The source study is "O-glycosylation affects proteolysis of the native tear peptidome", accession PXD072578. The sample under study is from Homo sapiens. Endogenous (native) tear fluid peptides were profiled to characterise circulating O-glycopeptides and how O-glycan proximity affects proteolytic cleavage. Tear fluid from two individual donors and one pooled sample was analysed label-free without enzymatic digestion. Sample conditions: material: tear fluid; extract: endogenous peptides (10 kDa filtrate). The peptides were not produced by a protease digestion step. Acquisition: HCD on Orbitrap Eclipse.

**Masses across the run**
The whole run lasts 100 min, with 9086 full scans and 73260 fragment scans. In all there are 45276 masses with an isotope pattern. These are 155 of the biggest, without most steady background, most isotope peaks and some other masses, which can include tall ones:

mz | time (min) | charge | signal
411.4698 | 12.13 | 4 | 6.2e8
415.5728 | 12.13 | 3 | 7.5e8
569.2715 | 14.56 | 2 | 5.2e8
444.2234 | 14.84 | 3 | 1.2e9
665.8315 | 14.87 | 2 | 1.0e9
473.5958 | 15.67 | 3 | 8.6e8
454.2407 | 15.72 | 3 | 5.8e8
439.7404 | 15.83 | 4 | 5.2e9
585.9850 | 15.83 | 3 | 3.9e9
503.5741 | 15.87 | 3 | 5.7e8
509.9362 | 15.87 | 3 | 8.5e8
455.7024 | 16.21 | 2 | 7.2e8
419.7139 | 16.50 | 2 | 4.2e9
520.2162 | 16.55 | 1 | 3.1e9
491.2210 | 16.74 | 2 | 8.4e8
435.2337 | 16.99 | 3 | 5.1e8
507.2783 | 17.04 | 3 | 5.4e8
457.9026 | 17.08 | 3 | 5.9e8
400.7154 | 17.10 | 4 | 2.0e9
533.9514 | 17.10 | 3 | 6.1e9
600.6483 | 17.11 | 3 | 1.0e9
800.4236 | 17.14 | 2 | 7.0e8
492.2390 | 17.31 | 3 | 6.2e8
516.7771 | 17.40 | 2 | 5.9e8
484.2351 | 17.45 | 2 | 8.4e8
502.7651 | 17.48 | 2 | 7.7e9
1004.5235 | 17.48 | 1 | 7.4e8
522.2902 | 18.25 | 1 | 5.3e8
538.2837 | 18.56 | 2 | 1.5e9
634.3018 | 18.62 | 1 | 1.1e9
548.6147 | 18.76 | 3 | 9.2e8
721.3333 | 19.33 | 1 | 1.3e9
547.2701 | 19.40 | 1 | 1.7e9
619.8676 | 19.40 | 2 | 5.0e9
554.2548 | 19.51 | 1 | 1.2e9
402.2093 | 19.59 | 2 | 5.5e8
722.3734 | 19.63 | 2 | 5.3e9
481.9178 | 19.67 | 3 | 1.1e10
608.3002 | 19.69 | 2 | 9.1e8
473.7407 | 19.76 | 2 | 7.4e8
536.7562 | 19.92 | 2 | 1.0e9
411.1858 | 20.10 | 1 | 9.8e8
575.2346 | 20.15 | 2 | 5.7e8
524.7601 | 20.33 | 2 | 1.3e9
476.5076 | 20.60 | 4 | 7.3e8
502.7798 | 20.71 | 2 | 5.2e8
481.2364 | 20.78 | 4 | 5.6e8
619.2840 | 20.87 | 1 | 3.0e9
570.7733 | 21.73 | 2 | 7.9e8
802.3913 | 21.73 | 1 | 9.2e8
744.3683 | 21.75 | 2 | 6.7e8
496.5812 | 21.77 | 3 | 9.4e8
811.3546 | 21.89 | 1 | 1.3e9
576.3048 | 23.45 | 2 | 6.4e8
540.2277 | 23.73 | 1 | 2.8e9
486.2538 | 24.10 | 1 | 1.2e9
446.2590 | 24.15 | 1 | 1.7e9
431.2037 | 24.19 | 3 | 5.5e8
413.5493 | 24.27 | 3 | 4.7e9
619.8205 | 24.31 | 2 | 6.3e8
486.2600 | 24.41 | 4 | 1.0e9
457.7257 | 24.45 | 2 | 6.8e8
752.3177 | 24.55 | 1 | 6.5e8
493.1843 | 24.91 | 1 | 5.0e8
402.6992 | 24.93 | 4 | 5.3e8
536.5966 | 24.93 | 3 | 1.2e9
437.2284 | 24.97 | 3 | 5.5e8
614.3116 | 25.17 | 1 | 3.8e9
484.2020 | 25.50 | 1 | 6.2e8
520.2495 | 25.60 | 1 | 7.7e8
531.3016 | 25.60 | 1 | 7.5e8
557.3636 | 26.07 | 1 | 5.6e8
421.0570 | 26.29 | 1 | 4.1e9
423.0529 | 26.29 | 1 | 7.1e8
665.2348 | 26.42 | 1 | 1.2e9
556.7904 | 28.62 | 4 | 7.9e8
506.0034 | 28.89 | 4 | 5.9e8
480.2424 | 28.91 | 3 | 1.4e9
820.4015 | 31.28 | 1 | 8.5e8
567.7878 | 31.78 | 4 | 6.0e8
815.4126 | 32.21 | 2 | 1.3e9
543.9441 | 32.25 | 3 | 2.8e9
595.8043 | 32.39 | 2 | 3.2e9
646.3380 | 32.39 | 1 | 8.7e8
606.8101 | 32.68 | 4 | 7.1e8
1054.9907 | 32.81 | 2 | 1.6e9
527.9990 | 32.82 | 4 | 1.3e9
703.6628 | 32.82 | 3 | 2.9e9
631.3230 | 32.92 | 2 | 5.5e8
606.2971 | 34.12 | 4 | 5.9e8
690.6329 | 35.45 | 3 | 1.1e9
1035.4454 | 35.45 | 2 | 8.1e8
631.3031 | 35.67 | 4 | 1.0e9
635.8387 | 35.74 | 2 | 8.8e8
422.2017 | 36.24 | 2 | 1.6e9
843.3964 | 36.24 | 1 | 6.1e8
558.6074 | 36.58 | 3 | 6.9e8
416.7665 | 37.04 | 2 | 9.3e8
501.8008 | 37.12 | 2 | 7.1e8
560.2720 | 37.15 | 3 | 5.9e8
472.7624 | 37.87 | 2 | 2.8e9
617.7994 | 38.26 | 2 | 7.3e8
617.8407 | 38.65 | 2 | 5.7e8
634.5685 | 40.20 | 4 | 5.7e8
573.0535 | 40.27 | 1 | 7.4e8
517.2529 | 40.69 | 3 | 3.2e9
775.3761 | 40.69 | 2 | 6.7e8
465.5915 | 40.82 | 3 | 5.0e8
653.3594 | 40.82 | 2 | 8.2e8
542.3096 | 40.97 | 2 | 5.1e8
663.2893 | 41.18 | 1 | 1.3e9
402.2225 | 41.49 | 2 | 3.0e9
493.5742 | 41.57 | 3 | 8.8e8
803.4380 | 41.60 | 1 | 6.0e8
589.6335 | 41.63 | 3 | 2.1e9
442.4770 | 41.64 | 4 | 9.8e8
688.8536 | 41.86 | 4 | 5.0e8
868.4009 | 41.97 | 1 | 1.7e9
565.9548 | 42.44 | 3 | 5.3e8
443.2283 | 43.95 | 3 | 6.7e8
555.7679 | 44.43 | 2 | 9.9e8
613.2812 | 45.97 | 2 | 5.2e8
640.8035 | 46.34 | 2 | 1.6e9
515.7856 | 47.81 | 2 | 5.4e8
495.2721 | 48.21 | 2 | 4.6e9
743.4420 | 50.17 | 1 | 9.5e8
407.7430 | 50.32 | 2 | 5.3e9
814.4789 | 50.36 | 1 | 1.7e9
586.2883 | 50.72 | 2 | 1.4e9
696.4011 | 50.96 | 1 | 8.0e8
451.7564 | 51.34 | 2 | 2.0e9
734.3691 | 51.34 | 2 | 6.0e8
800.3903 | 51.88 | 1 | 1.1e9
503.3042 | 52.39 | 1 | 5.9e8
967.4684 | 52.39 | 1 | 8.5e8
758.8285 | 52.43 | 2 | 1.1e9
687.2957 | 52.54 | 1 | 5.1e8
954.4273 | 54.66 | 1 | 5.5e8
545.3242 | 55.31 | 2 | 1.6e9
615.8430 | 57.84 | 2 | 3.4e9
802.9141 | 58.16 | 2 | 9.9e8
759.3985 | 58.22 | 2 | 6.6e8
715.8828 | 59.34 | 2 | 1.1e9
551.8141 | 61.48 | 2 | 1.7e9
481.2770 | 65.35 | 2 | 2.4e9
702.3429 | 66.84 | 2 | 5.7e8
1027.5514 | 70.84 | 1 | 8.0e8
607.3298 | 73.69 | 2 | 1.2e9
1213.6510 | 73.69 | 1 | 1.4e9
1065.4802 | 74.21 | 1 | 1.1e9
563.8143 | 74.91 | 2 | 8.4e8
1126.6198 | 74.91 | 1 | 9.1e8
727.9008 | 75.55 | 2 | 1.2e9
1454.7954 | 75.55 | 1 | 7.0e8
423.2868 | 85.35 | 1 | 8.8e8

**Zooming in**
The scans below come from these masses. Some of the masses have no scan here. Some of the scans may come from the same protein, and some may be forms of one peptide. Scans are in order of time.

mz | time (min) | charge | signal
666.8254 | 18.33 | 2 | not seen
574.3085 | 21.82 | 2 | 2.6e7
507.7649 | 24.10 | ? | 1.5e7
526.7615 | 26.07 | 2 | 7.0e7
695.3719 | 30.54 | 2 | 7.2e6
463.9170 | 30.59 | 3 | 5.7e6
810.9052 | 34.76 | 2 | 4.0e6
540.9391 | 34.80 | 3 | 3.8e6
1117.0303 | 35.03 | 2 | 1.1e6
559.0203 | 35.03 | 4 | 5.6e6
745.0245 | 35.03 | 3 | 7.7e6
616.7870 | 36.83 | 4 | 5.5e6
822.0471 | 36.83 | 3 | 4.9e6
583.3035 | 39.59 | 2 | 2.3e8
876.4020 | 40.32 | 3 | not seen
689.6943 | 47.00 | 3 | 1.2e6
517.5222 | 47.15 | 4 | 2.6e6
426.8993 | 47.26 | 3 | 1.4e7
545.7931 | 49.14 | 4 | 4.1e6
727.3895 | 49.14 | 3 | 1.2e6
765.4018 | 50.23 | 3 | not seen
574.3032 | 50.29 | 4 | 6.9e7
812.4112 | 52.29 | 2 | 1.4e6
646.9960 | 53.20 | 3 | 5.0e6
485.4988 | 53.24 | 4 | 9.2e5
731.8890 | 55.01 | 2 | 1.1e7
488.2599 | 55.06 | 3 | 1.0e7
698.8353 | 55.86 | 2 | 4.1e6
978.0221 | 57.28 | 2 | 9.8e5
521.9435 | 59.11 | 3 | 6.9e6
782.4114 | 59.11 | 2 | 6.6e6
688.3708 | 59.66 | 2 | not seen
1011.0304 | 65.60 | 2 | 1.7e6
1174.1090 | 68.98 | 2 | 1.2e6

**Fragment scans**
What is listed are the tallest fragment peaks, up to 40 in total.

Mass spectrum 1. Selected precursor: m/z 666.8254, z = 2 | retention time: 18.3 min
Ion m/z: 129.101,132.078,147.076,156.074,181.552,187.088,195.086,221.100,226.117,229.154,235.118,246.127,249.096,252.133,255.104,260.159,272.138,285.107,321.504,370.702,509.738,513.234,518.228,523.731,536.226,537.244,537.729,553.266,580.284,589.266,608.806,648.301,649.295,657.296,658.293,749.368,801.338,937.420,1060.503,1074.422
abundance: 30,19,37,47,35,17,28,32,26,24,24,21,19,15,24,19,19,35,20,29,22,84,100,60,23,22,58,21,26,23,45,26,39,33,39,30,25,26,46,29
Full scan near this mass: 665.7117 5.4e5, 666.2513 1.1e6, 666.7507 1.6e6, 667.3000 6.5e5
Sequence: no peptide assigned

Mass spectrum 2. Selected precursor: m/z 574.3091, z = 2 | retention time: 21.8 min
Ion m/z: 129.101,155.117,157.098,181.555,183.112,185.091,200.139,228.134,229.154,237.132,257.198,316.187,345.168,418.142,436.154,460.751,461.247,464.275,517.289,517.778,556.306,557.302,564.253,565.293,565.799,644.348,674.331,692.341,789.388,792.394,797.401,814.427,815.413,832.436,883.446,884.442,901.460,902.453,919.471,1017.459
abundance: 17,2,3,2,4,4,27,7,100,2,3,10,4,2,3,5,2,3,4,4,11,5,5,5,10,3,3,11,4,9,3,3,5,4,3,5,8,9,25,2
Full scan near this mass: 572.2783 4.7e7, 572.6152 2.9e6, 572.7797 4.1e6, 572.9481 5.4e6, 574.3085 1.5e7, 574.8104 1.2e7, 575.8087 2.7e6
Sequence: NLKKC(cam)STSPL
Match confidence: 99%
Protein: Lactotransferrin (LTF, P02788)
Fragment ions: [(229.154, "y2"), (316.187, "y3"), (792.394, "y7"), (460.751, "y8++"), (517.289, "y9++"), (228.134, "b2"), (644.348, "b5"), (832.436, "b7"), (919.471, "b8"), (814.427, "b7-H2O"), (815.413, "b7-NH3"), (901.460, "b8-H2O"), (902.453, "b8-NH3"), (200.139, "a2"), (565.799, "precursor-NH3++"), (157.098, "internal-SP-CO"), (185.091, "internal-SP"), (257.198, "internal-KK")]

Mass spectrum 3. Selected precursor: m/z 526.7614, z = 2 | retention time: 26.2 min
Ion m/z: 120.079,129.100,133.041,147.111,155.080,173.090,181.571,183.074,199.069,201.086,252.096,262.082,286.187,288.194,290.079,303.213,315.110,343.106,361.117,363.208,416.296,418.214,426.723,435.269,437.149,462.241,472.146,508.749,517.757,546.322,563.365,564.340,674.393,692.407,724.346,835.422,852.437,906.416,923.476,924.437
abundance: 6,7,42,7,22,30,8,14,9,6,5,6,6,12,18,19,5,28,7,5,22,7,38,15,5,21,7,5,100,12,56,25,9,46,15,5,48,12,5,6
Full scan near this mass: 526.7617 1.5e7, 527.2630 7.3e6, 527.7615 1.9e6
Sequence: EAC(cam)EFLRK
Match confidence: 99%
Protein: Lactotransferrin (LTF, P02788)
Fragment ions: [(147.111, "y1"), (303.213, "y2"), (416.296, "y3"), (563.365, "y4"), (692.407, "y5"), (852.437, "y6"), (426.723, "y6++"), (923.476, "y7"), (462.241, "y7++"), (201.086, "b2"), (361.117, "b3"), (906.416, "b7"), (129.100, "y1-H2O"), (286.187, "y2-NH3"), (674.393, "y5-H2O"), (183.074, "b2-H2O"), (343.106, "b3-H2O"), (472.146, "b4-H2O"), (173.090, "a2"), (517.757, "precursor-H2O++"), (262.082, "internal-C(cam)E-CO"), (290.079, "internal-C(cam)E"), (437.149, "internal-C(cam)EF"), (120.079, "imm(F)"), (133.041, "imm(C(cam))")]

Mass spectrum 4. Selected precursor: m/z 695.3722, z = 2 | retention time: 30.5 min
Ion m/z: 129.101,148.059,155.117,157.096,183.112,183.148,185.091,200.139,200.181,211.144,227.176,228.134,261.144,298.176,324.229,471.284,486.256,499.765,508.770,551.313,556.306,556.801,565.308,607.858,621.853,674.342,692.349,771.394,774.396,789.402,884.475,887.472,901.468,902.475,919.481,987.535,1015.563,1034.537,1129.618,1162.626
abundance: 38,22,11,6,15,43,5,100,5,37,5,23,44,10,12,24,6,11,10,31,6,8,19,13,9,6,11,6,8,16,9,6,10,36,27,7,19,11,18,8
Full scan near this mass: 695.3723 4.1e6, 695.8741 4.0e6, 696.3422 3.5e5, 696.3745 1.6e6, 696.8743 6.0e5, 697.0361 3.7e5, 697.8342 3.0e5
Against scan 2, the neutral mass is about 242.13 Da heavier. Recurring here: scan 2's b2 and b8. Moved by the same mass: scan 2's y2 to 471.284 (y4 here), y7 to 1034.537 (y9 here).
Sequence: NLKKC(cam)STSPLLE
Match confidence: 99%
Protein: Lactotransferrin (LTF, P02788)
Fragment ions: [(148.059, "y1"), (261.144, "y2"), (471.284, "y4"), (1034.537, "y9"), (1162.626, "y10"), (228.134, "b2"), (919.481, "b8"), (508.770, "b9++"), (1129.618, "b10"), (565.308, "b10++"), (621.853, "b11++"), (901.468, "b8-H2O"), (499.765, "b9-H2O++"), (556.306, "b10-H2O++"), (556.801, "b10-NH3++"), (200.139, "a2"), (227.176, "internal-LL"), (324.229, "internal-PLL")]

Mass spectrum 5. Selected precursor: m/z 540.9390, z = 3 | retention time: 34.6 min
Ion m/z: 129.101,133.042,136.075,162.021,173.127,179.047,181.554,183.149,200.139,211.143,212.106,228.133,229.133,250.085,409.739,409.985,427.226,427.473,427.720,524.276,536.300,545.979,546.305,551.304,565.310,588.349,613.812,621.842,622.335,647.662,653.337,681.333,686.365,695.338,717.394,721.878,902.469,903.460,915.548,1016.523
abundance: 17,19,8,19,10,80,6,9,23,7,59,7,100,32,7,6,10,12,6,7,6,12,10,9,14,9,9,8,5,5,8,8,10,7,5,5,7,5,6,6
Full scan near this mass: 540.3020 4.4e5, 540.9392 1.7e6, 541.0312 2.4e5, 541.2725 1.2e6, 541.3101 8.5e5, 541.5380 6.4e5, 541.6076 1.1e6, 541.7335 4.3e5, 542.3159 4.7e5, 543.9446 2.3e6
Compared with scan 4, the neutral mass is about 231.07 Da heavier. Shared peaks include that scan's b2, b10++ and b11++.
Sequence: NLKKC(cam)STSPLLEAC(cam)
Match confidence: 90%
Protein: Lactotransferrin (LTF, P02788)
Fragment ions: [(179.047, "y1"), (250.085, "y2"), (228.133, "b2"), (1016.523, "b9"), (565.310, "b10++"), (621.842, "b11++"), (686.365, "b12++"), (721.878, "b13++"), (200.139, "a2"), (133.042, "imm(C(cam))")]

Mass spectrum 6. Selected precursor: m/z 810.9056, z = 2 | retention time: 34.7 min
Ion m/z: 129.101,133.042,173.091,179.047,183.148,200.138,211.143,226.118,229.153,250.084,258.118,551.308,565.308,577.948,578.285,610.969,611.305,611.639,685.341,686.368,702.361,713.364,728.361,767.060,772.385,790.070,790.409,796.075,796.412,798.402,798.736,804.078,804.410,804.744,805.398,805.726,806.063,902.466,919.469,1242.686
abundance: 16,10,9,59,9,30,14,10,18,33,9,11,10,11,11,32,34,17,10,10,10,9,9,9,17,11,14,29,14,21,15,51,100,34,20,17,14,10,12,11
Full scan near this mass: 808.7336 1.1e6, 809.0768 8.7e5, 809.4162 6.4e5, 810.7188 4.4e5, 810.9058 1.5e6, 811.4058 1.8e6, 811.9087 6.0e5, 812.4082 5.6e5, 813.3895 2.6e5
The same neutral mass as scan 5, at another charge and at about the same time. The peaks in common include that scan's b10++, b12++, y1 and y2.
Sequence: NLKKC(cam)STSPLLEAC(cam)
Match confidence: 90%
Protein: Lactotransferrin (LTF, P02788)
Fragment ions: [(179.047, "y1"), (250.084, "y2"), (702.361, "y6"), (919.469, "b8"), (565.308, "b10++"), (1242.686, "b11"), (686.368, "b12++"), (713.364, "b6-H2O"), (200.138, "a2"), (133.042, "imm(C(cam))")]

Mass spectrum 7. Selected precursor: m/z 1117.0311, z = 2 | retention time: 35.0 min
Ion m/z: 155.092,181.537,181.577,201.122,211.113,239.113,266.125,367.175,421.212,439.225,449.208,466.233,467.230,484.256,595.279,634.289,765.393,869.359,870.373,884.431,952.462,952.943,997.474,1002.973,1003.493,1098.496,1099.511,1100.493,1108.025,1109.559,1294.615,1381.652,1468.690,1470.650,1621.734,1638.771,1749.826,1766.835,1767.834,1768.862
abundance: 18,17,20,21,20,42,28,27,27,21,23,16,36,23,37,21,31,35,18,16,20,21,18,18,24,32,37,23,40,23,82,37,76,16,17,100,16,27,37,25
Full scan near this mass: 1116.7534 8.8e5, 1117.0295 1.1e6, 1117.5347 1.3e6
Sequence: EVTHQGLSSPVTKSFNRGEC(cam)
Match confidence: 90%
Protein: Immunoglobulin kappa constant (IGKC, P01834) (or a close relative)
Fragment ions: [(869.359, "y7"), (1098.496, "y9"), (1294.615, "y11"), (1381.652, "y12"), (1468.690, "y13"), (1638.771, "y15"), (1766.835, "y16"), (952.462, "y17++"), (1002.973, "y18++"), (467.230, "b4"), (595.279, "b5"), (765.393, "b7"), (1621.734, "y15-NH3"), (1749.826, "y16-NH3"), (449.208, "b4-H2O"), (634.289, "b6-H2O"), (201.122, "a2"), (1108.025, "precursor-H2O++"), (239.113, "internal-TH"), (266.125, "internal-HQ"), (1767.834, "y16 M+1")]

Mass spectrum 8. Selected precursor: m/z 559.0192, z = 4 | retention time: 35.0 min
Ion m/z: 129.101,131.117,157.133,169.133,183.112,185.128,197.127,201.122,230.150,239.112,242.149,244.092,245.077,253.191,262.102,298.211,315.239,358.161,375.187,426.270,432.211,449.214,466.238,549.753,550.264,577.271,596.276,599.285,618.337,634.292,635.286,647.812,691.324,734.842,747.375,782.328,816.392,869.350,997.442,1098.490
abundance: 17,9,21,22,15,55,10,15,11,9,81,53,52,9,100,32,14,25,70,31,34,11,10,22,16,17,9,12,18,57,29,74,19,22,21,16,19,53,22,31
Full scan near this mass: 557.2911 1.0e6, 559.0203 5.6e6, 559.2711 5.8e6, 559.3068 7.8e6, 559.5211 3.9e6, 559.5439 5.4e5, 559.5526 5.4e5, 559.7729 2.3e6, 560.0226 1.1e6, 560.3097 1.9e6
Sequence: EVTHQGLSSPVTKSFNRGEC(cam)
Match confidence: 90%
Protein: Immunoglobulin kappa constant (IGKC, P01834) (or a close relative)
Fragment ions: [(782.328, "y6"), (869.350, "y7"), (997.442, "y8"), (1098.490, "y9"), (549.753, "y9++"), (599.285, "y10++"), (647.812, "y11++"), (432.211, "y11+++"), (691.324, "y12++"), (734.842, "y13++"), (449.214, "b4-H2O"), (577.271, "b5-H2O"), (634.292, "b6-H2O"), (635.286, "b6-NH3"), (747.375, "b7-H2O"), (201.122, "a2"), (426.270, "internal-PVTK"), (466.238, "internal-VTHQ")]

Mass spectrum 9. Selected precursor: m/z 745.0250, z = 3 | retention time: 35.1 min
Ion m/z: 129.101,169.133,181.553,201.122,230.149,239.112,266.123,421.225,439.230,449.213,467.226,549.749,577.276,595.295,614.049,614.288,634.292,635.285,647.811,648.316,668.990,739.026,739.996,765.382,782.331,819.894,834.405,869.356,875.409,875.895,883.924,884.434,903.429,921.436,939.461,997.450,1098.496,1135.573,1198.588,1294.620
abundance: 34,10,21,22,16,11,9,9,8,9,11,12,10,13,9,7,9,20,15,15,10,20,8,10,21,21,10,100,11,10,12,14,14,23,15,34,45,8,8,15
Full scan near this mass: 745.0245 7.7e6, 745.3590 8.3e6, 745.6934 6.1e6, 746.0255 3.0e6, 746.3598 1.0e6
Same neutral mass as scan 8, at another charge and at about the same time. Shared peaks include that scan's y6, y7, y8, y9, y9++ and y11++.
Sequence: EVTHQGLSSPVTKSFNRGEC(cam)
Match confidence: 90%
Protein: Immunoglobulin kappa constant (IGKC, P01834) (or a close relative)
Fragment ions: [(782.331, "y6"), (869.356, "y7"), (997.450, "y8"), (1098.496, "y9"), (549.749, "y9++"), (1294.620, "y11"), (647.811, "y11++"), (819.894, "y15++"), (883.924, "y16++"), (668.990, "y18+++"), (467.226, "b4"), (595.295, "b5"), (765.382, "b7"), (939.461, "b9"), (1135.573, "b11"), (875.409, "y16-NH3++"), (449.213, "b4-H2O"), (577.276, "b5-H2O"), (634.292, "b6-H2O"), (635.285, "b6-NH3"), (834.405, "b8-H2O"), (921.436, "b9-H2O"), (201.122, "a2"), (439.230, "a4"), (739.026, "precursor-H2O+++"), (230.149, "internal-TK"), (239.112, "internal-TH"), (266.123, "internal-HQ"), (648.316, "y11++ M+1")]

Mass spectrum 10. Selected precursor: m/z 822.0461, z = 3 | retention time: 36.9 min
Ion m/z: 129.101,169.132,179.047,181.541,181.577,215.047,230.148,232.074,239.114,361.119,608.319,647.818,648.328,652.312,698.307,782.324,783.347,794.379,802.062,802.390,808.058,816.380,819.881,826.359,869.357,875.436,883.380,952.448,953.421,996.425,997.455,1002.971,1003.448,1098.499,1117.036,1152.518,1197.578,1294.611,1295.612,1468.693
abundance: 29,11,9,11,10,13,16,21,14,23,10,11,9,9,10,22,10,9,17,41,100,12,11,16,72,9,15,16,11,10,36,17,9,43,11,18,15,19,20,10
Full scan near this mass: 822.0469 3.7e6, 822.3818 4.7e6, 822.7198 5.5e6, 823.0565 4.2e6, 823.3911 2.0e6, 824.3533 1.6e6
Compared with scan 9, the neutral mass is about 231.06 Da heavier. Recurring here: that scan's y6, y7, y8, y9, y11 and y11++. Shifted by that mass: scan 9's b5 to 826.359 (b7 here).
Sequence: AC(cam)EVTHQGLSSPVTKSFNRGEC(cam)
Match confidence: 99%
Protein: Immunoglobulin kappa constant (IGKC, P01834) (or a close relative)
Fragment ions: [(179.047, "y1"), (782.324, "y6"), (869.357, "y7"), (997.455, "y8"), (1098.499, "y9"), (1197.578, "y10"), (1294.611, "y11"), (647.818, "y11++"), (1468.693, "y13"), (952.448, "y17++"), (1002.971, "y18++"), (1117.036, "y20++"), (232.074, "b2"), (361.119, "b3"), (826.359, "b7"), (883.380, "b8"), (1152.518, "b11-H2O"), (816.380, "precursor-NH3+++"), (230.148, "internal-TK"), (239.114, "internal-TH"), (1295.612, "y11 M+1")]

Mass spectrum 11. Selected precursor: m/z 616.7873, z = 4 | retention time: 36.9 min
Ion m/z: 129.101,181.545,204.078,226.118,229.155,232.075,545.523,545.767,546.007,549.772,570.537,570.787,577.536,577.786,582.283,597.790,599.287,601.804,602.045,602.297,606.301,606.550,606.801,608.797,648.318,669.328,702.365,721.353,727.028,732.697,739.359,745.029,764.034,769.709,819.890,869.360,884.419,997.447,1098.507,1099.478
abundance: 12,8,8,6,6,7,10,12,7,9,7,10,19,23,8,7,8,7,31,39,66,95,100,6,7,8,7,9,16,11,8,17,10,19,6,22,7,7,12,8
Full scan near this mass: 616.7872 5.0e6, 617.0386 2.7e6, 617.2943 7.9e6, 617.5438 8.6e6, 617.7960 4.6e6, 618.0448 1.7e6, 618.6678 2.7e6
Same neutral mass as scan 10, at another charge and at about the same time. Shared peaks include scan 10's b2, y7, y8 and y9.
Sequence: AC(cam)EVTHQGLSSPVTKSFNRGEC(cam)
Match confidence: 90%
Protein: Immunoglobulin kappa constant (IGKC, P01834) (or a close relative)
Fragment ions: [(869.360, "y7"), (997.447, "y8"), (1098.507, "y9"), (599.287, "y10++"), (819.890, "y15++"), (745.029, "y20+++"), (232.075, "b2"), (204.078, "a2")]

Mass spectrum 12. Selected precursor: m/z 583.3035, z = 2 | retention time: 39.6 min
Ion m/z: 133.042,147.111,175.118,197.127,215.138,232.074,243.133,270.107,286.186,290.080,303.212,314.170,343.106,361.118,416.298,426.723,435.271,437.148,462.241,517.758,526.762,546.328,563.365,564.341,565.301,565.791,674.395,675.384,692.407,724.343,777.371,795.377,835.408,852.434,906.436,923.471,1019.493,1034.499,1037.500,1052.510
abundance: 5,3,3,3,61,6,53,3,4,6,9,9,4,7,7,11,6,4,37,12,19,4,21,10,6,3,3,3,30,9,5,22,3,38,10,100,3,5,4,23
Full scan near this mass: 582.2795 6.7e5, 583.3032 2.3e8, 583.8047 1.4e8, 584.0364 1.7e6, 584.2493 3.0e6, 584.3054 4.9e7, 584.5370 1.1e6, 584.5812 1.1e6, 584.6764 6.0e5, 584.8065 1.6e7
Compared with scan 3, this peptide measures about 113.08 Da heavier. Shared peaks include that scan's y2, y3, y4, y5, y6, y6++, y7 and y7++. Moved by the same mass: scan 3's b2 to 314.170 (b3 here), b7 to 1019.493 (b8 here).
Sequence: LEAC(cam)EFLRK
Match confidence: 99%
Protein: Lactotransferrin (LTF, P02788)
Fragment ions: [(147.111, "y1"), (303.212, "y2"), (416.298, "y3"), (563.365, "y4"), (692.407, "y5"), (852.434, "y6"), (426.723, "y6++"), (923.471, "y7"), (462.241, "y7++"), (1052.510, "y8"), (526.762, "y8++"), (243.133, "b2"), (314.170, "b3"), (1019.493, "b8"), (286.186, "y2-NH3"), (674.395, "y5-H2O"), (675.384, "y5-NH3"), (835.408, "y6-NH3"), (906.436, "y7-NH3"), (1034.499, "y8-H2O"), (517.758, "y8-H2O++"), (215.138, "a2"), (232.074, "internal-AC(cam)"), (290.080, "internal-C(cam)E"), (343.106, "internal-EAC(cam)-H2O"), (361.118, "internal-EAC(cam)"), (437.148, "internal-C(cam)EF"), (133.042, "imm(C(cam))")]

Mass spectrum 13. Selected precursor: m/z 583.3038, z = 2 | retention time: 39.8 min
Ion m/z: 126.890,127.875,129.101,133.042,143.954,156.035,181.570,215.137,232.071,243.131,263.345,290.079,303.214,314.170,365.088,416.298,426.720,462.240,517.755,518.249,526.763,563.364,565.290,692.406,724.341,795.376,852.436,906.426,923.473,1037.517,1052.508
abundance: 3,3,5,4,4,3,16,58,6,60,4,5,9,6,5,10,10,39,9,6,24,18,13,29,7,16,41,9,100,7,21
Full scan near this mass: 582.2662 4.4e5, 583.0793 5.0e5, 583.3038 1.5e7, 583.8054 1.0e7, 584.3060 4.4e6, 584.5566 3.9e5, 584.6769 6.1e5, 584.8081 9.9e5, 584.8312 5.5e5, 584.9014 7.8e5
Same precursor as scan 12 and at about the same time. Shared peaks include that scan's y4, y5, y6, y6++, y7, y7++, y8 and y8++.
Sequence: LEAC(cam)EFLRK
Match confidence: 99%
Protein: Lactotransferrin (LTF, P02788)
Fragment ions: [(303.214, "y2"), (416.298, "y3"), (563.364, "y4"), (692.406, "y5"), (852.436, "y6"), (426.720, "y6++"), (923.473, "y7"), (462.240, "y7++"), (1052.508, "y8"), (526.763, "y8++"), (243.131, "b2"), (314.170, "b3"), (129.101, "y1-H2O"), (517.755, "y8-H2O++"), (518.249, "y8-NH3++"), (215.137, "a2"), (290.079, "internal-C(cam)E"), (133.042, "imm(C(cam))")]

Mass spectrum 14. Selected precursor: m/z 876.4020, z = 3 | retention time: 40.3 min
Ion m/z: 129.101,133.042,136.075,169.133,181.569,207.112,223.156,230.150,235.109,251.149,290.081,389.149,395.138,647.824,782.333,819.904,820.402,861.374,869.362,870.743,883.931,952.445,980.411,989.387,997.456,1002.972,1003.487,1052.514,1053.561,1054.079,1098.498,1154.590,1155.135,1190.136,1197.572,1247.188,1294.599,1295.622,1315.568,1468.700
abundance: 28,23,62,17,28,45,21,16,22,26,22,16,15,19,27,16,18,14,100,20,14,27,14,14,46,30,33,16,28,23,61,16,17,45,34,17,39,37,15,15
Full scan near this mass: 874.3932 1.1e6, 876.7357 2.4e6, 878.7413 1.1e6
Relative to scan 11, the neutral mass is about 163.06 Da heavier. The peaks in common include scan 11's y7, y8, y9 and y15++. Shifted by that mass: scan 11's b2 to 395.138 (b3 here).
Sequence: YAC(cam)EVTHQGLSSPVTKSFNRGEC(cam)
Match confidence: 99%
Protein: Immunoglobulin kappa constant (IGKC, P01834) (or a close relative)
Fragment ions: [(782.333, "y6"), (869.362, "y7"), (997.456, "y8"), (1098.498, "y9"), (1197.572, "y10"), (1294.599, "y11"), (647.824, "y11++"), (1468.700, "y13"), (819.904, "y15++"), (883.931, "y16++"), (952.445, "y17++"), (1002.972, "y18++"), (1052.514, "y19++"), (235.109, "b2"), (395.138, "b3"), (290.081, "y2-H2O"), (980.411, "y8-NH3"), (1315.568, "b12-H2O"), (207.112, "a2"), (870.743, "precursor-NH3+++"), (230.150, "internal-TK"), (389.149, "internal-C(cam)EV"), (133.042, "imm(C(cam))"), (136.075, "imm(Y)"), (820.402, "y15++ M+1")]

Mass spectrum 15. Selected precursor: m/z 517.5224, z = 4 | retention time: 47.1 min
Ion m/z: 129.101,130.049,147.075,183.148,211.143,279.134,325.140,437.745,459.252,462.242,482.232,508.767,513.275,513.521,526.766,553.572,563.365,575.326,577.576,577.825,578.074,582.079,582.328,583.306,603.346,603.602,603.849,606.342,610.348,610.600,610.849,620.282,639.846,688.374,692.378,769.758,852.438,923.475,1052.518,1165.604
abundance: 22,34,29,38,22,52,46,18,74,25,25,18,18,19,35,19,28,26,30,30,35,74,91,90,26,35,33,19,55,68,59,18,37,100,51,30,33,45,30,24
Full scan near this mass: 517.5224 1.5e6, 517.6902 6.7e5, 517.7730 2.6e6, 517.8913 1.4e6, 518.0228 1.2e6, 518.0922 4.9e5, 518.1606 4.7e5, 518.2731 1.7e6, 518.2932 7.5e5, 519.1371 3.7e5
Relative to scan 13, the neutral mass is about 901.47 Da heavier. Recurring here: that scan's y4, y6, y7, y7++, y8 and y8++.
Sequence: KKC(cam)STSPLLEAC(cam)EFLRK
Match confidence: 99%
Protein: Lactotransferrin (LTF, P02788)
Fragment ions: [(563.365, "y4"), (852.438, "y6"), (923.475, "y7"), (462.242, "y7++"), (1052.518, "y8"), (526.766, "y8++"), (1165.604, "y9"), (583.306, "y9++"), (639.846, "y10++"), (688.374, "y11++"), (459.252, "y11+++"), (129.101, "b2++")]

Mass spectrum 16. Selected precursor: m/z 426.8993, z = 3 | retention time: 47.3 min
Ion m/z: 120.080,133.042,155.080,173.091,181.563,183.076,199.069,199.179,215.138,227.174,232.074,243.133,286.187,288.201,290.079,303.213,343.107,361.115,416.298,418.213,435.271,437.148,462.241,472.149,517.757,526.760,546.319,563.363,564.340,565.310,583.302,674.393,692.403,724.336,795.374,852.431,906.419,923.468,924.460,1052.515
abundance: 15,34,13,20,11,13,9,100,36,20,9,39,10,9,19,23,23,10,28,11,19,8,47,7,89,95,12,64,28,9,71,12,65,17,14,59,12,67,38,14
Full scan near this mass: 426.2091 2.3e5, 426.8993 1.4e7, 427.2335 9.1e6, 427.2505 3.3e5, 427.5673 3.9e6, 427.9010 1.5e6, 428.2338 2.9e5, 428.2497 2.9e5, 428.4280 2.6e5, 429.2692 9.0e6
Compared with scan 13, the neutral mass is about 113.08 Da heavier. Recurring here: that scan's y3, y4, y5, y6, y7, y7++, y8 and y8++.
Sequence: LLEAC(cam)EFLRK
Match confidence: 99%
Protein: Lactotransferrin (LTF, P02788)
Fragment ions: [(303.213, "y2"), (416.298, "y3"), (563.363, "y4"), (692.403, "y5"), (852.431, "y6"), (923.468, "y7"), (462.241, "y7++"), (1052.515, "y8"), (526.760, "y8++"), (583.302, "y9++"), (227.174, "b2"), (286.187, "y2-NH3"), (674.393, "y5-H2O"), (418.213, "y6-NH3++"), (517.757, "y8-H2O++"), (199.179, "a2"), (215.138, "internal-LE-CO"), (232.074, "internal-AC(cam)"), (243.133, "internal-LE"), (290.079, "internal-C(cam)E"), (343.107, "internal-EAC(cam)-H2O"), (361.115, "internal-EAC(cam)"), (437.148, "internal-C(cam)EF"), (120.080, "imm(F)"), (133.042, "imm(C(cam))")]

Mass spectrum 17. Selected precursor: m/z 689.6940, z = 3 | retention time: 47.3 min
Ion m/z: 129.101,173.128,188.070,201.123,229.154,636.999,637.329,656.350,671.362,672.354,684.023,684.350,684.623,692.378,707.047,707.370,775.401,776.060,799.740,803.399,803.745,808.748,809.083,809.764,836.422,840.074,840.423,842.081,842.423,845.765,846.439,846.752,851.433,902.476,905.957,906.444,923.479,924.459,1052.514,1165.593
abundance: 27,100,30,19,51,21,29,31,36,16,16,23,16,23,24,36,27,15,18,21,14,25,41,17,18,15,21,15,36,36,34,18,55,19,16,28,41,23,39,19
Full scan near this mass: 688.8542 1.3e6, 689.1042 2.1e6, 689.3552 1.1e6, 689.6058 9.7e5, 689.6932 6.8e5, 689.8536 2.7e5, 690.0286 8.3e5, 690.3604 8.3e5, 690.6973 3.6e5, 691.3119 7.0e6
Same neutral mass as scan 15, in a different charge state and at about the same time. The peaks in common include scan 15's b2++, y7, y8 and y9.
Sequence: KKC(cam)STSPLLEAC(cam)EFLRK
Match confidence: 90%
Protein: Lactotransferrin (LTF, P02788)
Fragment ions: [(923.479, "y7"), (1052.514, "y8"), (1165.593, "y9"), (905.957, "y15++"), (129.101, "b2++"), (902.476, "b8"), (906.444, "y7-NH3"), (684.023, "precursor-NH3+++")]

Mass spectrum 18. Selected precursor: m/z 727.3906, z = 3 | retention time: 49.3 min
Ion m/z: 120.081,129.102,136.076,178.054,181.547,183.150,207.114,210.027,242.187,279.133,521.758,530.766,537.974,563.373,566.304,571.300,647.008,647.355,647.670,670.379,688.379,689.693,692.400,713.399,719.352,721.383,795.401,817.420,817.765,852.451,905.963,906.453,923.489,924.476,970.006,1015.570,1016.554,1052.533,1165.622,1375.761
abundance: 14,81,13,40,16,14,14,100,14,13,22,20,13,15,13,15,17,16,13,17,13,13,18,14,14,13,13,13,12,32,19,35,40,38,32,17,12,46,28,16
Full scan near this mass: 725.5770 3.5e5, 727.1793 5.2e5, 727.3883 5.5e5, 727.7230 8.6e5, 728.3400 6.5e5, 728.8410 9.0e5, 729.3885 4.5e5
Relative to scan 15, this peptide measures about 113.09 Da heavier. The peaks in common include scan 15's y4, y6, y7, y8, y9 and y11++.
Sequence: LKKC(cam)STSPLLEAC(cam)EFLRK
Match confidence: 99%
Protein: Lactotransferrin (LTF, P02788)
Fragment ions: [(563.373, "y4"), (852.451, "y6"), (923.489, "y7"), (1052.533, "y8"), (1165.622, "y9"), (1375.761, "y11"), (688.379, "y11++"), (905.963, "y15++"), (970.006, "y16++"), (647.008, "y16+++"), (242.187, "b2"), (1015.570, "b9"), (129.102, "y1-H2O"), (906.453, "y7-NH3"), (817.420, "y14-NH3++"), (120.081, "imm(F)")]

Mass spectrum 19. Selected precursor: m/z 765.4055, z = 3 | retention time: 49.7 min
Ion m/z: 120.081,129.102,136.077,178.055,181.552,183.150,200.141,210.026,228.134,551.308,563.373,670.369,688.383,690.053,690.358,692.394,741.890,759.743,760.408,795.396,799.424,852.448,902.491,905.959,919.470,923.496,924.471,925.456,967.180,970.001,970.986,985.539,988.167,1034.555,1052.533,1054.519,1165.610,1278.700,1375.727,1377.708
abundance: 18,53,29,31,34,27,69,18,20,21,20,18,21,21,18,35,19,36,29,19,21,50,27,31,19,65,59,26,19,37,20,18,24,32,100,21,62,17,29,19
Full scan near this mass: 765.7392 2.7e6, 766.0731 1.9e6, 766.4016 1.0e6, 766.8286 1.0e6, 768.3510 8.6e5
Against scan 18, this peptide measures about 114.04 Da heavier. Shared peaks include that scan's y4, y6, y7, y8, y9, y11++, y15++ and y16++.
Sequence: NLKKC(cam)STSPLLEAC(cam)EFLRK
Match confidence: 99%
Protein: Lactotransferrin (LTF, P02788)
Fragment ions: [(563.373, "y4"), (852.448, "y6"), (923.496, "y7"), (1052.533, "y8"), (1165.610, "y9"), (1278.700, "y10"), (1375.727, "y11"), (688.383, "y11++"), (905.959, "y15++"), (970.001, "y16++"), (228.134, "b2"), (919.470, "b8"), (129.102, "y1-H2O"), (200.141, "a2"), (759.743, "precursor-NH3+++"), (120.081, "imm(F)")]

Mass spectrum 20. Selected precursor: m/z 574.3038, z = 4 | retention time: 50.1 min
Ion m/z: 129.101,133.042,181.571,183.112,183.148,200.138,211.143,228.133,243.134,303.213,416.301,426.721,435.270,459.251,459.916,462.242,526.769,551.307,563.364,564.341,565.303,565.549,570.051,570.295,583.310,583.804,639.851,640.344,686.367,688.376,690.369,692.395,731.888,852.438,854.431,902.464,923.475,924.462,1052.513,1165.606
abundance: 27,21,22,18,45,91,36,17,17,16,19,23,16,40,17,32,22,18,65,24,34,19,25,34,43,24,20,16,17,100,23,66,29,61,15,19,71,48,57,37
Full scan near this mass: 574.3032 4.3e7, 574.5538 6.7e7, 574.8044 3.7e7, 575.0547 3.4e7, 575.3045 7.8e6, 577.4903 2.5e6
Same neutral mass as scan 19, in a different charge state and at about the same time. The peaks in common include that scan's b2, y4, y6, y7, y8, y9 and y11++.
Sequence: NLKKC(cam)STSPLLEAC(cam)EFLRK
Match confidence: 99%
Protein: Lactotransferrin (LTF, P02788)
Fragment ions: [(303.213, "y2"), (416.301, "y3"), (563.364, "y4"), (852.438, "y6"), (426.721, "y6++"), (923.475, "y7"), (462.242, "y7++"), (1052.513, "y8"), (526.769, "y8++"), (1165.606, "y9"), (583.310, "y9++"), (639.851, "y10++"), (688.376, "y11++"), (459.251, "y11+++"), (731.888, "y12++"), (228.133, "b2"), (565.303, "b10++"), (686.367, "b12++"), (129.101, "y1-H2O"), (200.138, "a2"), (570.051, "precursor-NH3++++"), (183.148, "internal-PL-CO"), (211.143, "internal-PL"), (243.134, "internal-LE"), (133.042, "imm(C(cam))")]

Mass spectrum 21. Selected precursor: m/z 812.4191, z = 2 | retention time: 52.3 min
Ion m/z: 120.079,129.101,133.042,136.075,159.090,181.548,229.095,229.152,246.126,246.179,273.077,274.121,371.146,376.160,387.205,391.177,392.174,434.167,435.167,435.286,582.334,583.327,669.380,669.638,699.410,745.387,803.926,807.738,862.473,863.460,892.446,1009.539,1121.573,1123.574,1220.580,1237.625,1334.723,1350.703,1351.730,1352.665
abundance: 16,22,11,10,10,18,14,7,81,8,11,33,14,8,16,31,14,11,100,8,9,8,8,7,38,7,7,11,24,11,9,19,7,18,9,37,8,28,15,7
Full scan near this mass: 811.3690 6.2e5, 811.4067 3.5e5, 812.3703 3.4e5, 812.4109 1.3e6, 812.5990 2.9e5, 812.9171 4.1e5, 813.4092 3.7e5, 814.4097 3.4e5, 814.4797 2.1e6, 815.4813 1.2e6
Sequence: C(cam)LLNNFYPREAKV
Match confidence: 99%
Protein: Immunoglobulin kappa constant (IGKC, P01834) (or a close relative)
Fragment ions: [(246.179, "y2"), (699.410, "y6"), (862.473, "y7"), (1009.539, "y8"), (1123.574, "y9"), (1237.625, "y10"), (1350.703, "y11"), (274.121, "b2"), (387.205, "b3"), (229.152, "y2-NH3"), (133.042, "a1"), (246.126, "a2"), (376.160, "internal-NNF"), (582.334, "internal-PREAK"), (120.079, "imm(F)"), (136.075, "imm(Y)")]

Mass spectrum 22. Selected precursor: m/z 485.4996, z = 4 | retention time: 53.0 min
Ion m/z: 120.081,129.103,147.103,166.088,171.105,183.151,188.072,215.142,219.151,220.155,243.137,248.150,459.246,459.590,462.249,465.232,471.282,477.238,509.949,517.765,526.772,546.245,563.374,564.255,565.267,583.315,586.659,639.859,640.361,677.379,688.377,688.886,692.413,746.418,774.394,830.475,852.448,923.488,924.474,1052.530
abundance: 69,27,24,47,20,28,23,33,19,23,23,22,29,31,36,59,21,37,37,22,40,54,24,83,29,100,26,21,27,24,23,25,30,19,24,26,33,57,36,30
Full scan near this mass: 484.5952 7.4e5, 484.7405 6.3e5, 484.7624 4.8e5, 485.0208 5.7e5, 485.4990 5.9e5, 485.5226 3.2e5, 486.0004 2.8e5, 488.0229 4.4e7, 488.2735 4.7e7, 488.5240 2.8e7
Compared with scan 17, the neutral mass is about 128.09 Da lighter. Recurring here: that scan's y7 and y8. Shifted by that mass: scan 17's b8 to 774.394 (b7 here).
Sequence: KC(cam)STSPLLEAC(cam)EFLRK
Match confidence: 99%
Protein: Lactotransferrin (LTF, P02788)
Fragment ions: [(563.374, "y4"), (692.413, "y5"), (852.448, "y6"), (923.488, "y7"), (462.249, "y7++"), (1052.530, "y8"), (526.772, "y8++"), (583.315, "y9++"), (639.859, "y10++"), (688.377, "y11++"), (564.255, "b5"), (774.394, "b7"), (129.103, "y1-H2O"), (517.765, "y8-H2O++"), (546.245, "b5-H2O"), (215.142, "internal-LE-CO"), (243.137, "internal-LE"), (120.081, "imm(F)"), (640.361, "y10++ M+1")]

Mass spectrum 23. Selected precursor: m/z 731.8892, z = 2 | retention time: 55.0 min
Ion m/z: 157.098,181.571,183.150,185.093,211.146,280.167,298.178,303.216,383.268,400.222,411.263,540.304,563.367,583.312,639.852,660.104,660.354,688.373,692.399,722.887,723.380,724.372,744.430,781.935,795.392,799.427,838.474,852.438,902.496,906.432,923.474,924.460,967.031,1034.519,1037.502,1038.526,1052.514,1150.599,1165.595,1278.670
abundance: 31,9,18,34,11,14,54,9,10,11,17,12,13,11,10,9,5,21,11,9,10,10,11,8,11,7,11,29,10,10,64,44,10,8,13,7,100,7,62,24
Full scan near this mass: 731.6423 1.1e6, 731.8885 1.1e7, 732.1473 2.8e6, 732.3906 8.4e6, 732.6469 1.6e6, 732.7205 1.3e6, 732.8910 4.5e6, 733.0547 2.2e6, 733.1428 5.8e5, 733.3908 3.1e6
Against scan 16, the neutral mass is about 184.09 Da heavier. Recurring here: that scan's y2, y4, y5, y6, y7, y8 and y9++. Shifted by that mass: scan 16's b2 to 411.263 (b4 here).
Sequence: SPLLEAC(cam)EFLRK
Match confidence: 99%
Protein: Lactotransferrin (LTF, P02788)
Fragment ions: [(303.216, "y2"), (563.367, "y4"), (692.399, "y5"), (852.438, "y6"), (923.474, "y7"), (1052.514, "y8"), (1165.595, "y9"), (583.312, "y9++"), (1278.670, "y10"), (639.852, "y10++"), (688.373, "y11++"), (185.093, "b2"), (298.178, "b3"), (411.263, "b4"), (540.304, "b5"), (906.432, "y7-NH3"), (1034.519, "y8-H2O"), (280.167, "b3-H2O"), (157.098, "a2"), (383.268, "a4"), (722.887, "precursor-H2O++"), (723.380, "precursor-NH3++"), (183.150, "internal-PL-CO"), (211.146, "internal-PL")]

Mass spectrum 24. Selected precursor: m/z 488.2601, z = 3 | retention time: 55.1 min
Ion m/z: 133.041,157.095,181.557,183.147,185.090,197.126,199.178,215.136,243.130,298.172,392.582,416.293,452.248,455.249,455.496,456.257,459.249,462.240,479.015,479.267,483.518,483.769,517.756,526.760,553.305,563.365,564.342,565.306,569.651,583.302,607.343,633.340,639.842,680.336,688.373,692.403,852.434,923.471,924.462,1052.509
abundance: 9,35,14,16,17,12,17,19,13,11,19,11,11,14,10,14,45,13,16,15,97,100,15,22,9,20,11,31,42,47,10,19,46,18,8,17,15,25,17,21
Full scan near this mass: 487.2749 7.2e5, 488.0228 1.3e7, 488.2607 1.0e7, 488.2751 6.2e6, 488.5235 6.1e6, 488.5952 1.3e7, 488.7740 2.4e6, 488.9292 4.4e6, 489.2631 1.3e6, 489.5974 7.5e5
The same neutral mass as scan 23, in a different charge state and at about the same time. Shared peaks include that scan's y4, y5, y6, y7, y8, y9++, y10++ and y11++.
Sequence: SPLLEAC(cam)EFLRK
Match confidence: 99%
Protein: Lactotransferrin (LTF, P02788)
Fragment ions: [(416.293, "y3"), (563.365, "y4"), (692.403, "y5"), (852.434, "y6"), (923.471, "y7"), (462.240, "y7++"), (1052.509, "y8"), (526.760, "y8++"), (583.302, "y9++"), (639.842, "y10++"), (688.373, "y11++"), (459.249, "y11+++"), (185.090, "b2"), (298.172, "b3"), (517.756, "y8-H2O++"), (157.095, "a2"), (133.041, "imm(C(cam))")]

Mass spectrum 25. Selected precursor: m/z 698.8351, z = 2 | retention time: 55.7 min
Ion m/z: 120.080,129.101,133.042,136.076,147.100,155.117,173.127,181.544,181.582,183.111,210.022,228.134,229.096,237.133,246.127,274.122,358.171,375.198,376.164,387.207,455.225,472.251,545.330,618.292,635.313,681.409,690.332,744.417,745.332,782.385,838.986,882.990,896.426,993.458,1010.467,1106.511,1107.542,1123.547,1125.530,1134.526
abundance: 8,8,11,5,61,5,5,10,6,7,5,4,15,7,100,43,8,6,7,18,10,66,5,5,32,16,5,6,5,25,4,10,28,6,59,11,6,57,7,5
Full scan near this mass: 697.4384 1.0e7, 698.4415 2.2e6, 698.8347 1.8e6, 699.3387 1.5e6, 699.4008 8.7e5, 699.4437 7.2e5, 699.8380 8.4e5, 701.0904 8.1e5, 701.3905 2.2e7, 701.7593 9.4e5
Compared with scan 21, the neutral mass is about 227.17 Da lighter. Shared peaks include scan 21's b2 and b3. Moved by the same mass: that scan's y6 to 472.251 (y4 here), y7 to 635.313 (y5 here), y8 to 782.385 (y6 here), y9 to 896.426 (y7 here), y10 to 1010.467 (y8 here).
Sequence: C(cam)LLNNFYPREA
Match confidence: 99%
Protein: Immunoglobulin kappa constant (IGKC, P01834) (or a close relative)
Fragment ions: [(375.198, "y3"), (472.251, "y4"), (635.313, "y5"), (782.385, "y6"), (896.426, "y7"), (1010.467, "y8"), (1123.547, "y9"), (274.122, "b2"), (387.207, "b3"), (358.171, "y3-NH3"), (455.225, "y4-NH3"), (618.292, "y5-NH3"), (745.332, "b6-NH3"), (133.042, "a1"), (246.127, "a2"), (228.134, "internal-LN"), (376.164, "internal-NNF"), (120.080, "imm(F)"), (136.076, "imm(Y)")]

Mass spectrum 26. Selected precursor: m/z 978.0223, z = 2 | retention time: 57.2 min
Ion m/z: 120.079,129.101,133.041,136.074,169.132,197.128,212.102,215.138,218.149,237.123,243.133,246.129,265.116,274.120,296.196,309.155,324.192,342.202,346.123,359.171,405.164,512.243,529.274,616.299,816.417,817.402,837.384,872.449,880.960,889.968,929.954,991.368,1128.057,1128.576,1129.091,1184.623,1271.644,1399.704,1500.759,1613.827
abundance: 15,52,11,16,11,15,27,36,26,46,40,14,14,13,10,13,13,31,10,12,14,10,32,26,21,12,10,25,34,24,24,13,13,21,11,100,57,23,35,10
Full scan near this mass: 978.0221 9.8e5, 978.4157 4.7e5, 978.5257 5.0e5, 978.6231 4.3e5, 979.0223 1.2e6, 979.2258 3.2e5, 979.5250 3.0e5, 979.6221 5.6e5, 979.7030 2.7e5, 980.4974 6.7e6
Sequence: EIVLTQSPGTLSLSPGERA
Match confidence: 99%
Protein: Immunoglobulin kappa variable 3-20 (IGKV3-20, P01619)
Fragment ions: [(529.274, "y5"), (616.299, "y6"), (816.417, "y8"), (1184.623, "y12"), (1271.644, "y13"), (1399.704, "y14"), (1500.759, "y15"), (1613.827, "y16"), (243.133, "b2"), (342.202, "b3"), (512.243, "y5-NH3"), (324.192, "b3-H2O"), (215.138, "a2")]

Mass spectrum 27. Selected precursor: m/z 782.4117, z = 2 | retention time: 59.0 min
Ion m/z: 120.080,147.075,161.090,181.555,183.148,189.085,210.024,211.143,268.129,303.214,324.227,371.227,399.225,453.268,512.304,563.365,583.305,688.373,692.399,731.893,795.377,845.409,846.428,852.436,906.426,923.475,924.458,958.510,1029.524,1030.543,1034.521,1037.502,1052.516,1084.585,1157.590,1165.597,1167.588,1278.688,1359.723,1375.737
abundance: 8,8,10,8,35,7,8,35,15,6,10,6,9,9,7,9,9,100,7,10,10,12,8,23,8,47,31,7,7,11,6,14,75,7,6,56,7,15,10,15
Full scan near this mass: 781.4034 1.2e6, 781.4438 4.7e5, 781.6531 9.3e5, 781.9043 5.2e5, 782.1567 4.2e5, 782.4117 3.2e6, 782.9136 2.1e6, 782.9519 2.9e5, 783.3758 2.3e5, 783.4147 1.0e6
Against scan 23, this peptide measures about 101.05 Da heavier. Shared peaks include that scan's y5, y6, y7, y8, y9, y9++, y10 and y11++. Shifted by that mass: scan 23's b3 to 399.225 (b4 here), b4 to 512.304 (b5 here).
Sequence: TSPLLEAC(cam)EFLRK
Match confidence: 99%
Protein: Lactotransferrin (LTF, P02788)
Fragment ions: [(303.214, "y2"), (563.365, "y4"), (692.399, "y5"), (852.436, "y6"), (923.475, "y7"), (1052.516, "y8"), (1165.597, "y9"), (583.305, "y9++"), (1278.688, "y10"), (1375.737, "y11"), (688.373, "y11++"), (731.893, "y12++"), (189.085, "b2"), (399.225, "b4"), (512.304, "b5"), (1034.521, "y8-H2O"), (268.129, "b3-H2O"), (161.090, "a2"), (371.227, "a4"), (183.148, "internal-PL-CO"), (211.143, "internal-PL"), (324.227, "internal-PLL"), (453.268, "internal-PLLE"), (120.080, "imm(F)")]

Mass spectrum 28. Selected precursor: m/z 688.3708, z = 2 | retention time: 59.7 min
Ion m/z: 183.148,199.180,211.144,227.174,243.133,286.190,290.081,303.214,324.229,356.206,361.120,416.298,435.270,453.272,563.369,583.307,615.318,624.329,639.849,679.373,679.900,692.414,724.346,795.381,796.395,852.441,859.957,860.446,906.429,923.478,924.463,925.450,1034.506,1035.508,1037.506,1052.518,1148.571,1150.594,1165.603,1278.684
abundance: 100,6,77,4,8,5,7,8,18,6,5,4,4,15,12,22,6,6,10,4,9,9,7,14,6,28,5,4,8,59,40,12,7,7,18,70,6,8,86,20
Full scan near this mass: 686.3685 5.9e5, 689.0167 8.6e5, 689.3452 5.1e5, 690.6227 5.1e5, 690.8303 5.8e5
Against scan 24, this peptide measures about 87.03 Da lighter. Recurring here: scan 24's y3, y4, y5, y6, y7, y8, y9++ and y10++. Shifted by that mass: that scan's b3 to 211.144 (b2 here).
Sequence: PLLEAC(cam)EFLRK
Match confidence: 99%
Protein: Lactotransferrin (LTF, P02788)
Fragment ions: [(303.214, "y2"), (416.298, "y3"), (563.369, "y4"), (692.414, "y5"), (852.441, "y6"), (923.478, "y7"), (1052.518, "y8"), (1165.603, "y9"), (583.307, "y9++"), (1278.684, "y10"), (639.849, "y10++"), (211.144, "b2"), (324.229, "b3"), (453.272, "b4"), (615.318, "b10++"), (286.190, "y2-NH3"), (1034.506, "y8-H2O"), (1035.508, "y8-NH3"), (1148.571, "y9-NH3"), (795.381, "b7-H2O"), (183.148, "a2"), (679.373, "precursor-H2O++"), (199.180, "internal-LL-CO"), (227.174, "internal-LL"), (243.133, "internal-LE"), (290.081, "internal-C(cam)E"), (361.120, "internal-EAC(cam)")]

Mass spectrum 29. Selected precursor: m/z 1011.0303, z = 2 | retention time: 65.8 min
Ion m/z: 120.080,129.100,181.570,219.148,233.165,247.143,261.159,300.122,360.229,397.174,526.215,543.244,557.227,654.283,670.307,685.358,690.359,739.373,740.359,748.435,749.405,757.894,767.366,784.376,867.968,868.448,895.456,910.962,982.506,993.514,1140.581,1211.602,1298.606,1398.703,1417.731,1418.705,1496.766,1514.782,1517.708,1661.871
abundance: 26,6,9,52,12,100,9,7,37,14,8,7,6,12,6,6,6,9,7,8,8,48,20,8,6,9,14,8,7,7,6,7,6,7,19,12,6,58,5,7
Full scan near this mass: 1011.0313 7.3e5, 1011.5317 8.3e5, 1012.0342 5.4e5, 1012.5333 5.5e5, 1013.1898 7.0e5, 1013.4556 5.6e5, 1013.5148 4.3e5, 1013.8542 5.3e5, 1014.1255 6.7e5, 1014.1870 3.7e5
Sequence: VFIFPPSDEQLKSGTASVV
Match confidence: 60%
Runners-up: none of these 40%
Protein: Immunoglobulin kappa constant (IGKC, P01834) (or a close relative), if the peptide is right
Fragment ions: [(748.435, "y8"), (1417.731, "y14"), (1514.782, "y15"), (757.894, "y15++"), (1661.871, "y16"), (247.143, "b2"), (360.229, "b3"), (1496.766, "y15-H2O"), (219.148, "a2"), (300.122, "internal-PSD"), (397.174, "internal-PPSD"), (526.215, "internal-PPSDE"), (557.227, "internal-PSDEQ"), (654.283, "internal-PPSDEQ"), (670.307, "internal-PSDEQL"), (120.080, "imm(F)")]

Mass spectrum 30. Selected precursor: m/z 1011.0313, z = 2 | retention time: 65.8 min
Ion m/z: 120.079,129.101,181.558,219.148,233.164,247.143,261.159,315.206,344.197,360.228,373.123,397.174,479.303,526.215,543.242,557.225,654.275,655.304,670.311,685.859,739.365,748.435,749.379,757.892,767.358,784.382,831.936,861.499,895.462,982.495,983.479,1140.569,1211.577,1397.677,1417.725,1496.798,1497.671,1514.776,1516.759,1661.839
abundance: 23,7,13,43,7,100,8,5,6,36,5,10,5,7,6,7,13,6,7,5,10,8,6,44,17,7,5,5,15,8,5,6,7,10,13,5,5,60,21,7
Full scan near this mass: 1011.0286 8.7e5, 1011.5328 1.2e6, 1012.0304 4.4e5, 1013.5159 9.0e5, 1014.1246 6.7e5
Sequence: VFIFPPSDEQLKSGTASVV
Match confidence: 90%
Protein: Immunoglobulin kappa constant (IGKC, P01834) (or a close relative)
Fragment ions: [(748.435, "y8"), (861.499, "y9"), (1417.725, "y14"), (1514.776, "y15"), (757.892, "y15++"), (1661.839, "y16"), (247.143, "b2"), (360.228, "b3"), (749.379, "y15-NH3++"), (219.148, "a2"), (233.164, "internal-FI-CO"), (261.159, "internal-FI"), (397.174, "internal-PPSD"), (526.215, "internal-PPSDE"), (557.225, "internal-PSDEQ"), (654.275, "internal-PPSDEQ"), (670.311, "internal-PSDEQL"), (120.079, "imm(F)")]

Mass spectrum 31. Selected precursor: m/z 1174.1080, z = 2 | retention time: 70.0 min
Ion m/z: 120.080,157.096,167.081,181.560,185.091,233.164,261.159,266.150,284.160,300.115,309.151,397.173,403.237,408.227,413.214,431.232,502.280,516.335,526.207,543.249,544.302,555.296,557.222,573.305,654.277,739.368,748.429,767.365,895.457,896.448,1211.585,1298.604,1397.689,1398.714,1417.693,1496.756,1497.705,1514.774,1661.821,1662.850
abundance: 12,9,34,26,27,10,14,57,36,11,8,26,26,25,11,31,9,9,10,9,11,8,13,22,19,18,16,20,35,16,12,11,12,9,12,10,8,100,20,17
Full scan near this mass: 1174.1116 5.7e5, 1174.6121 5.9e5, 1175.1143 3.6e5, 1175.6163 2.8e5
Relative to scan 30, the neutral mass is about 326.15 Da heavier. The peaks in common include scan 30's y8, y15 and y16. Shifted by that mass: scan 30's b2 to 573.305 (b6 here).
Sequence: AAPSVFIFPPSDEQLKSGTASVV
Match confidence: 60%
Runners-up: none of these 40%
Protein: Immunoglobulin kappa constant (IGKC, P01834) (or a close relative), if the peptide is right
Fragment ions: [(748.429, "y8"), (1417.693, "y14"), (1514.774, "y15"), (1661.821, "y16"), (573.305, "b6"), (1496.756, "y15-H2O"), (309.151, "b4-H2O"), (408.227, "b5-H2O"), (555.296, "b6-H2O"), (266.150, "internal-PSV-H2O"), (284.160, "internal-PSV"), (397.173, "internal-PPSD"), (431.232, "internal-PSVF"), (557.222, "internal-PSDEQ"), (654.277, "internal-PPSDEQ"), (120.080, "imm(F)")]

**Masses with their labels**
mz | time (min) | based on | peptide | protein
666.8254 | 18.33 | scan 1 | not assigned | -
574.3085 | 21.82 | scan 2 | NLKKC(cam)STSPL | LTF
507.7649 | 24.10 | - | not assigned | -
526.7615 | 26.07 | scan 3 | EAC(cam)EFLRK | LTF
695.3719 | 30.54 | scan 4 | NLKKC(cam)STSPLLE | LTF
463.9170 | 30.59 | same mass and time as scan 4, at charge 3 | NLKKC(cam)STSPLLE | LTF
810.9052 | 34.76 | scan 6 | NLKKC(cam)STSPLLEAC(cam) | LTF
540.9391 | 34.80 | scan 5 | NLKKC(cam)STSPLLEAC(cam) | LTF
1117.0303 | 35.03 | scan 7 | EVTHQGLSSPVTKSFNRGEC(cam) | IGKC (or a close relative)
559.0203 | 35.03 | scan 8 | EVTHQGLSSPVTKSFNRGEC(cam) | IGKC (or a close relative)
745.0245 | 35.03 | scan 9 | EVTHQGLSSPVTKSFNRGEC(cam) | IGKC (or a close relative)
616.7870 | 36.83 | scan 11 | AC(cam)EVTHQGLSSPVTKSFNRGEC(cam) | IGKC (or a close relative)
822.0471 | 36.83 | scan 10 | AC(cam)EVTHQGLSSPVTKSFNRGEC(cam) | IGKC (or a close relative)
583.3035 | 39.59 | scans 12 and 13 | LEAC(cam)EFLRK | LTF
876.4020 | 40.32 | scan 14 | YAC(cam)EVTHQGLSSPVTKSFNRGEC(cam) | IGKC (or a close relative)
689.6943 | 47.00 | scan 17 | KKC(cam)STSPLLEAC(cam)EFLRK | LTF
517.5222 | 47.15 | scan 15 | KKC(cam)STSPLLEAC(cam)EFLRK | LTF
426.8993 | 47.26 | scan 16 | LLEAC(cam)EFLRK | LTF
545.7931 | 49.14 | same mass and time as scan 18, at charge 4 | LKKC(cam)STSPLLEAC(cam)EFLRK | LTF
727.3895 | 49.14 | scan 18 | LKKC(cam)STSPLLEAC(cam)EFLRK | LTF
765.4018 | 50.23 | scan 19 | NLKKC(cam)STSPLLEAC(cam)EFLRK | LTF
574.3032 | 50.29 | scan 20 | NLKKC(cam)STSPLLEAC(cam)EFLRK | LTF
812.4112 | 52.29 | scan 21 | C(cam)LLNNFYPREAKV | IGKC (or a close relative)
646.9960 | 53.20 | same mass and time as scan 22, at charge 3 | KC(cam)STSPLLEAC(cam)EFLRK | LTF
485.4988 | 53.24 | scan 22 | KC(cam)STSPLLEAC(cam)EFLRK | LTF
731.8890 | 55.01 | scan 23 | SPLLEAC(cam)EFLRK | LTF
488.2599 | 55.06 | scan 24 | SPLLEAC(cam)EFLRK | LTF
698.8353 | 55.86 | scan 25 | C(cam)LLNNFYPREA | IGKC (or a close relative)
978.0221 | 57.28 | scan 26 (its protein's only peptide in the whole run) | EIVLTQSPGTLSLSPGERA | IGKV3-20 (rests on one peptide)
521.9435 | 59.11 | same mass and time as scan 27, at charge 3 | TSPLLEAC(cam)EFLRK | LTF
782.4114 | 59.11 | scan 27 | TSPLLEAC(cam)EFLRK | LTF
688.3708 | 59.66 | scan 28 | PLLEAC(cam)EFLRK | LTF
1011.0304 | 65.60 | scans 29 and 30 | VFIFPPSDEQLKSGTASVV | IGKC (or a close relative)
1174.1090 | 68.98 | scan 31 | AAPSVFIFPPSDEQLKSGTASVV (uncertain) | IGKC (or a close relative), if the peptide is right

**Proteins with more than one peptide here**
- Scans 2, 3, 4, 5, 6, 12, 13, 15, 16, 17, 18, 19, 20, 22, 23, 24, 27 and 28: 13 peptides of Lactotransferrin (LTF, P02788). These scans cover residues 692-710 of its 710 residues.
- Scans 7, 8, 9, 10, 11, 14, 21, 25 and 30: 6 peptides of Immunoglobulin kappa constant (IGKC, P01834). These scans cover residues 8-39 and 85-107 of its 107 residues. Each could also come from a close relative. Scans 29 and 31 may belong here too.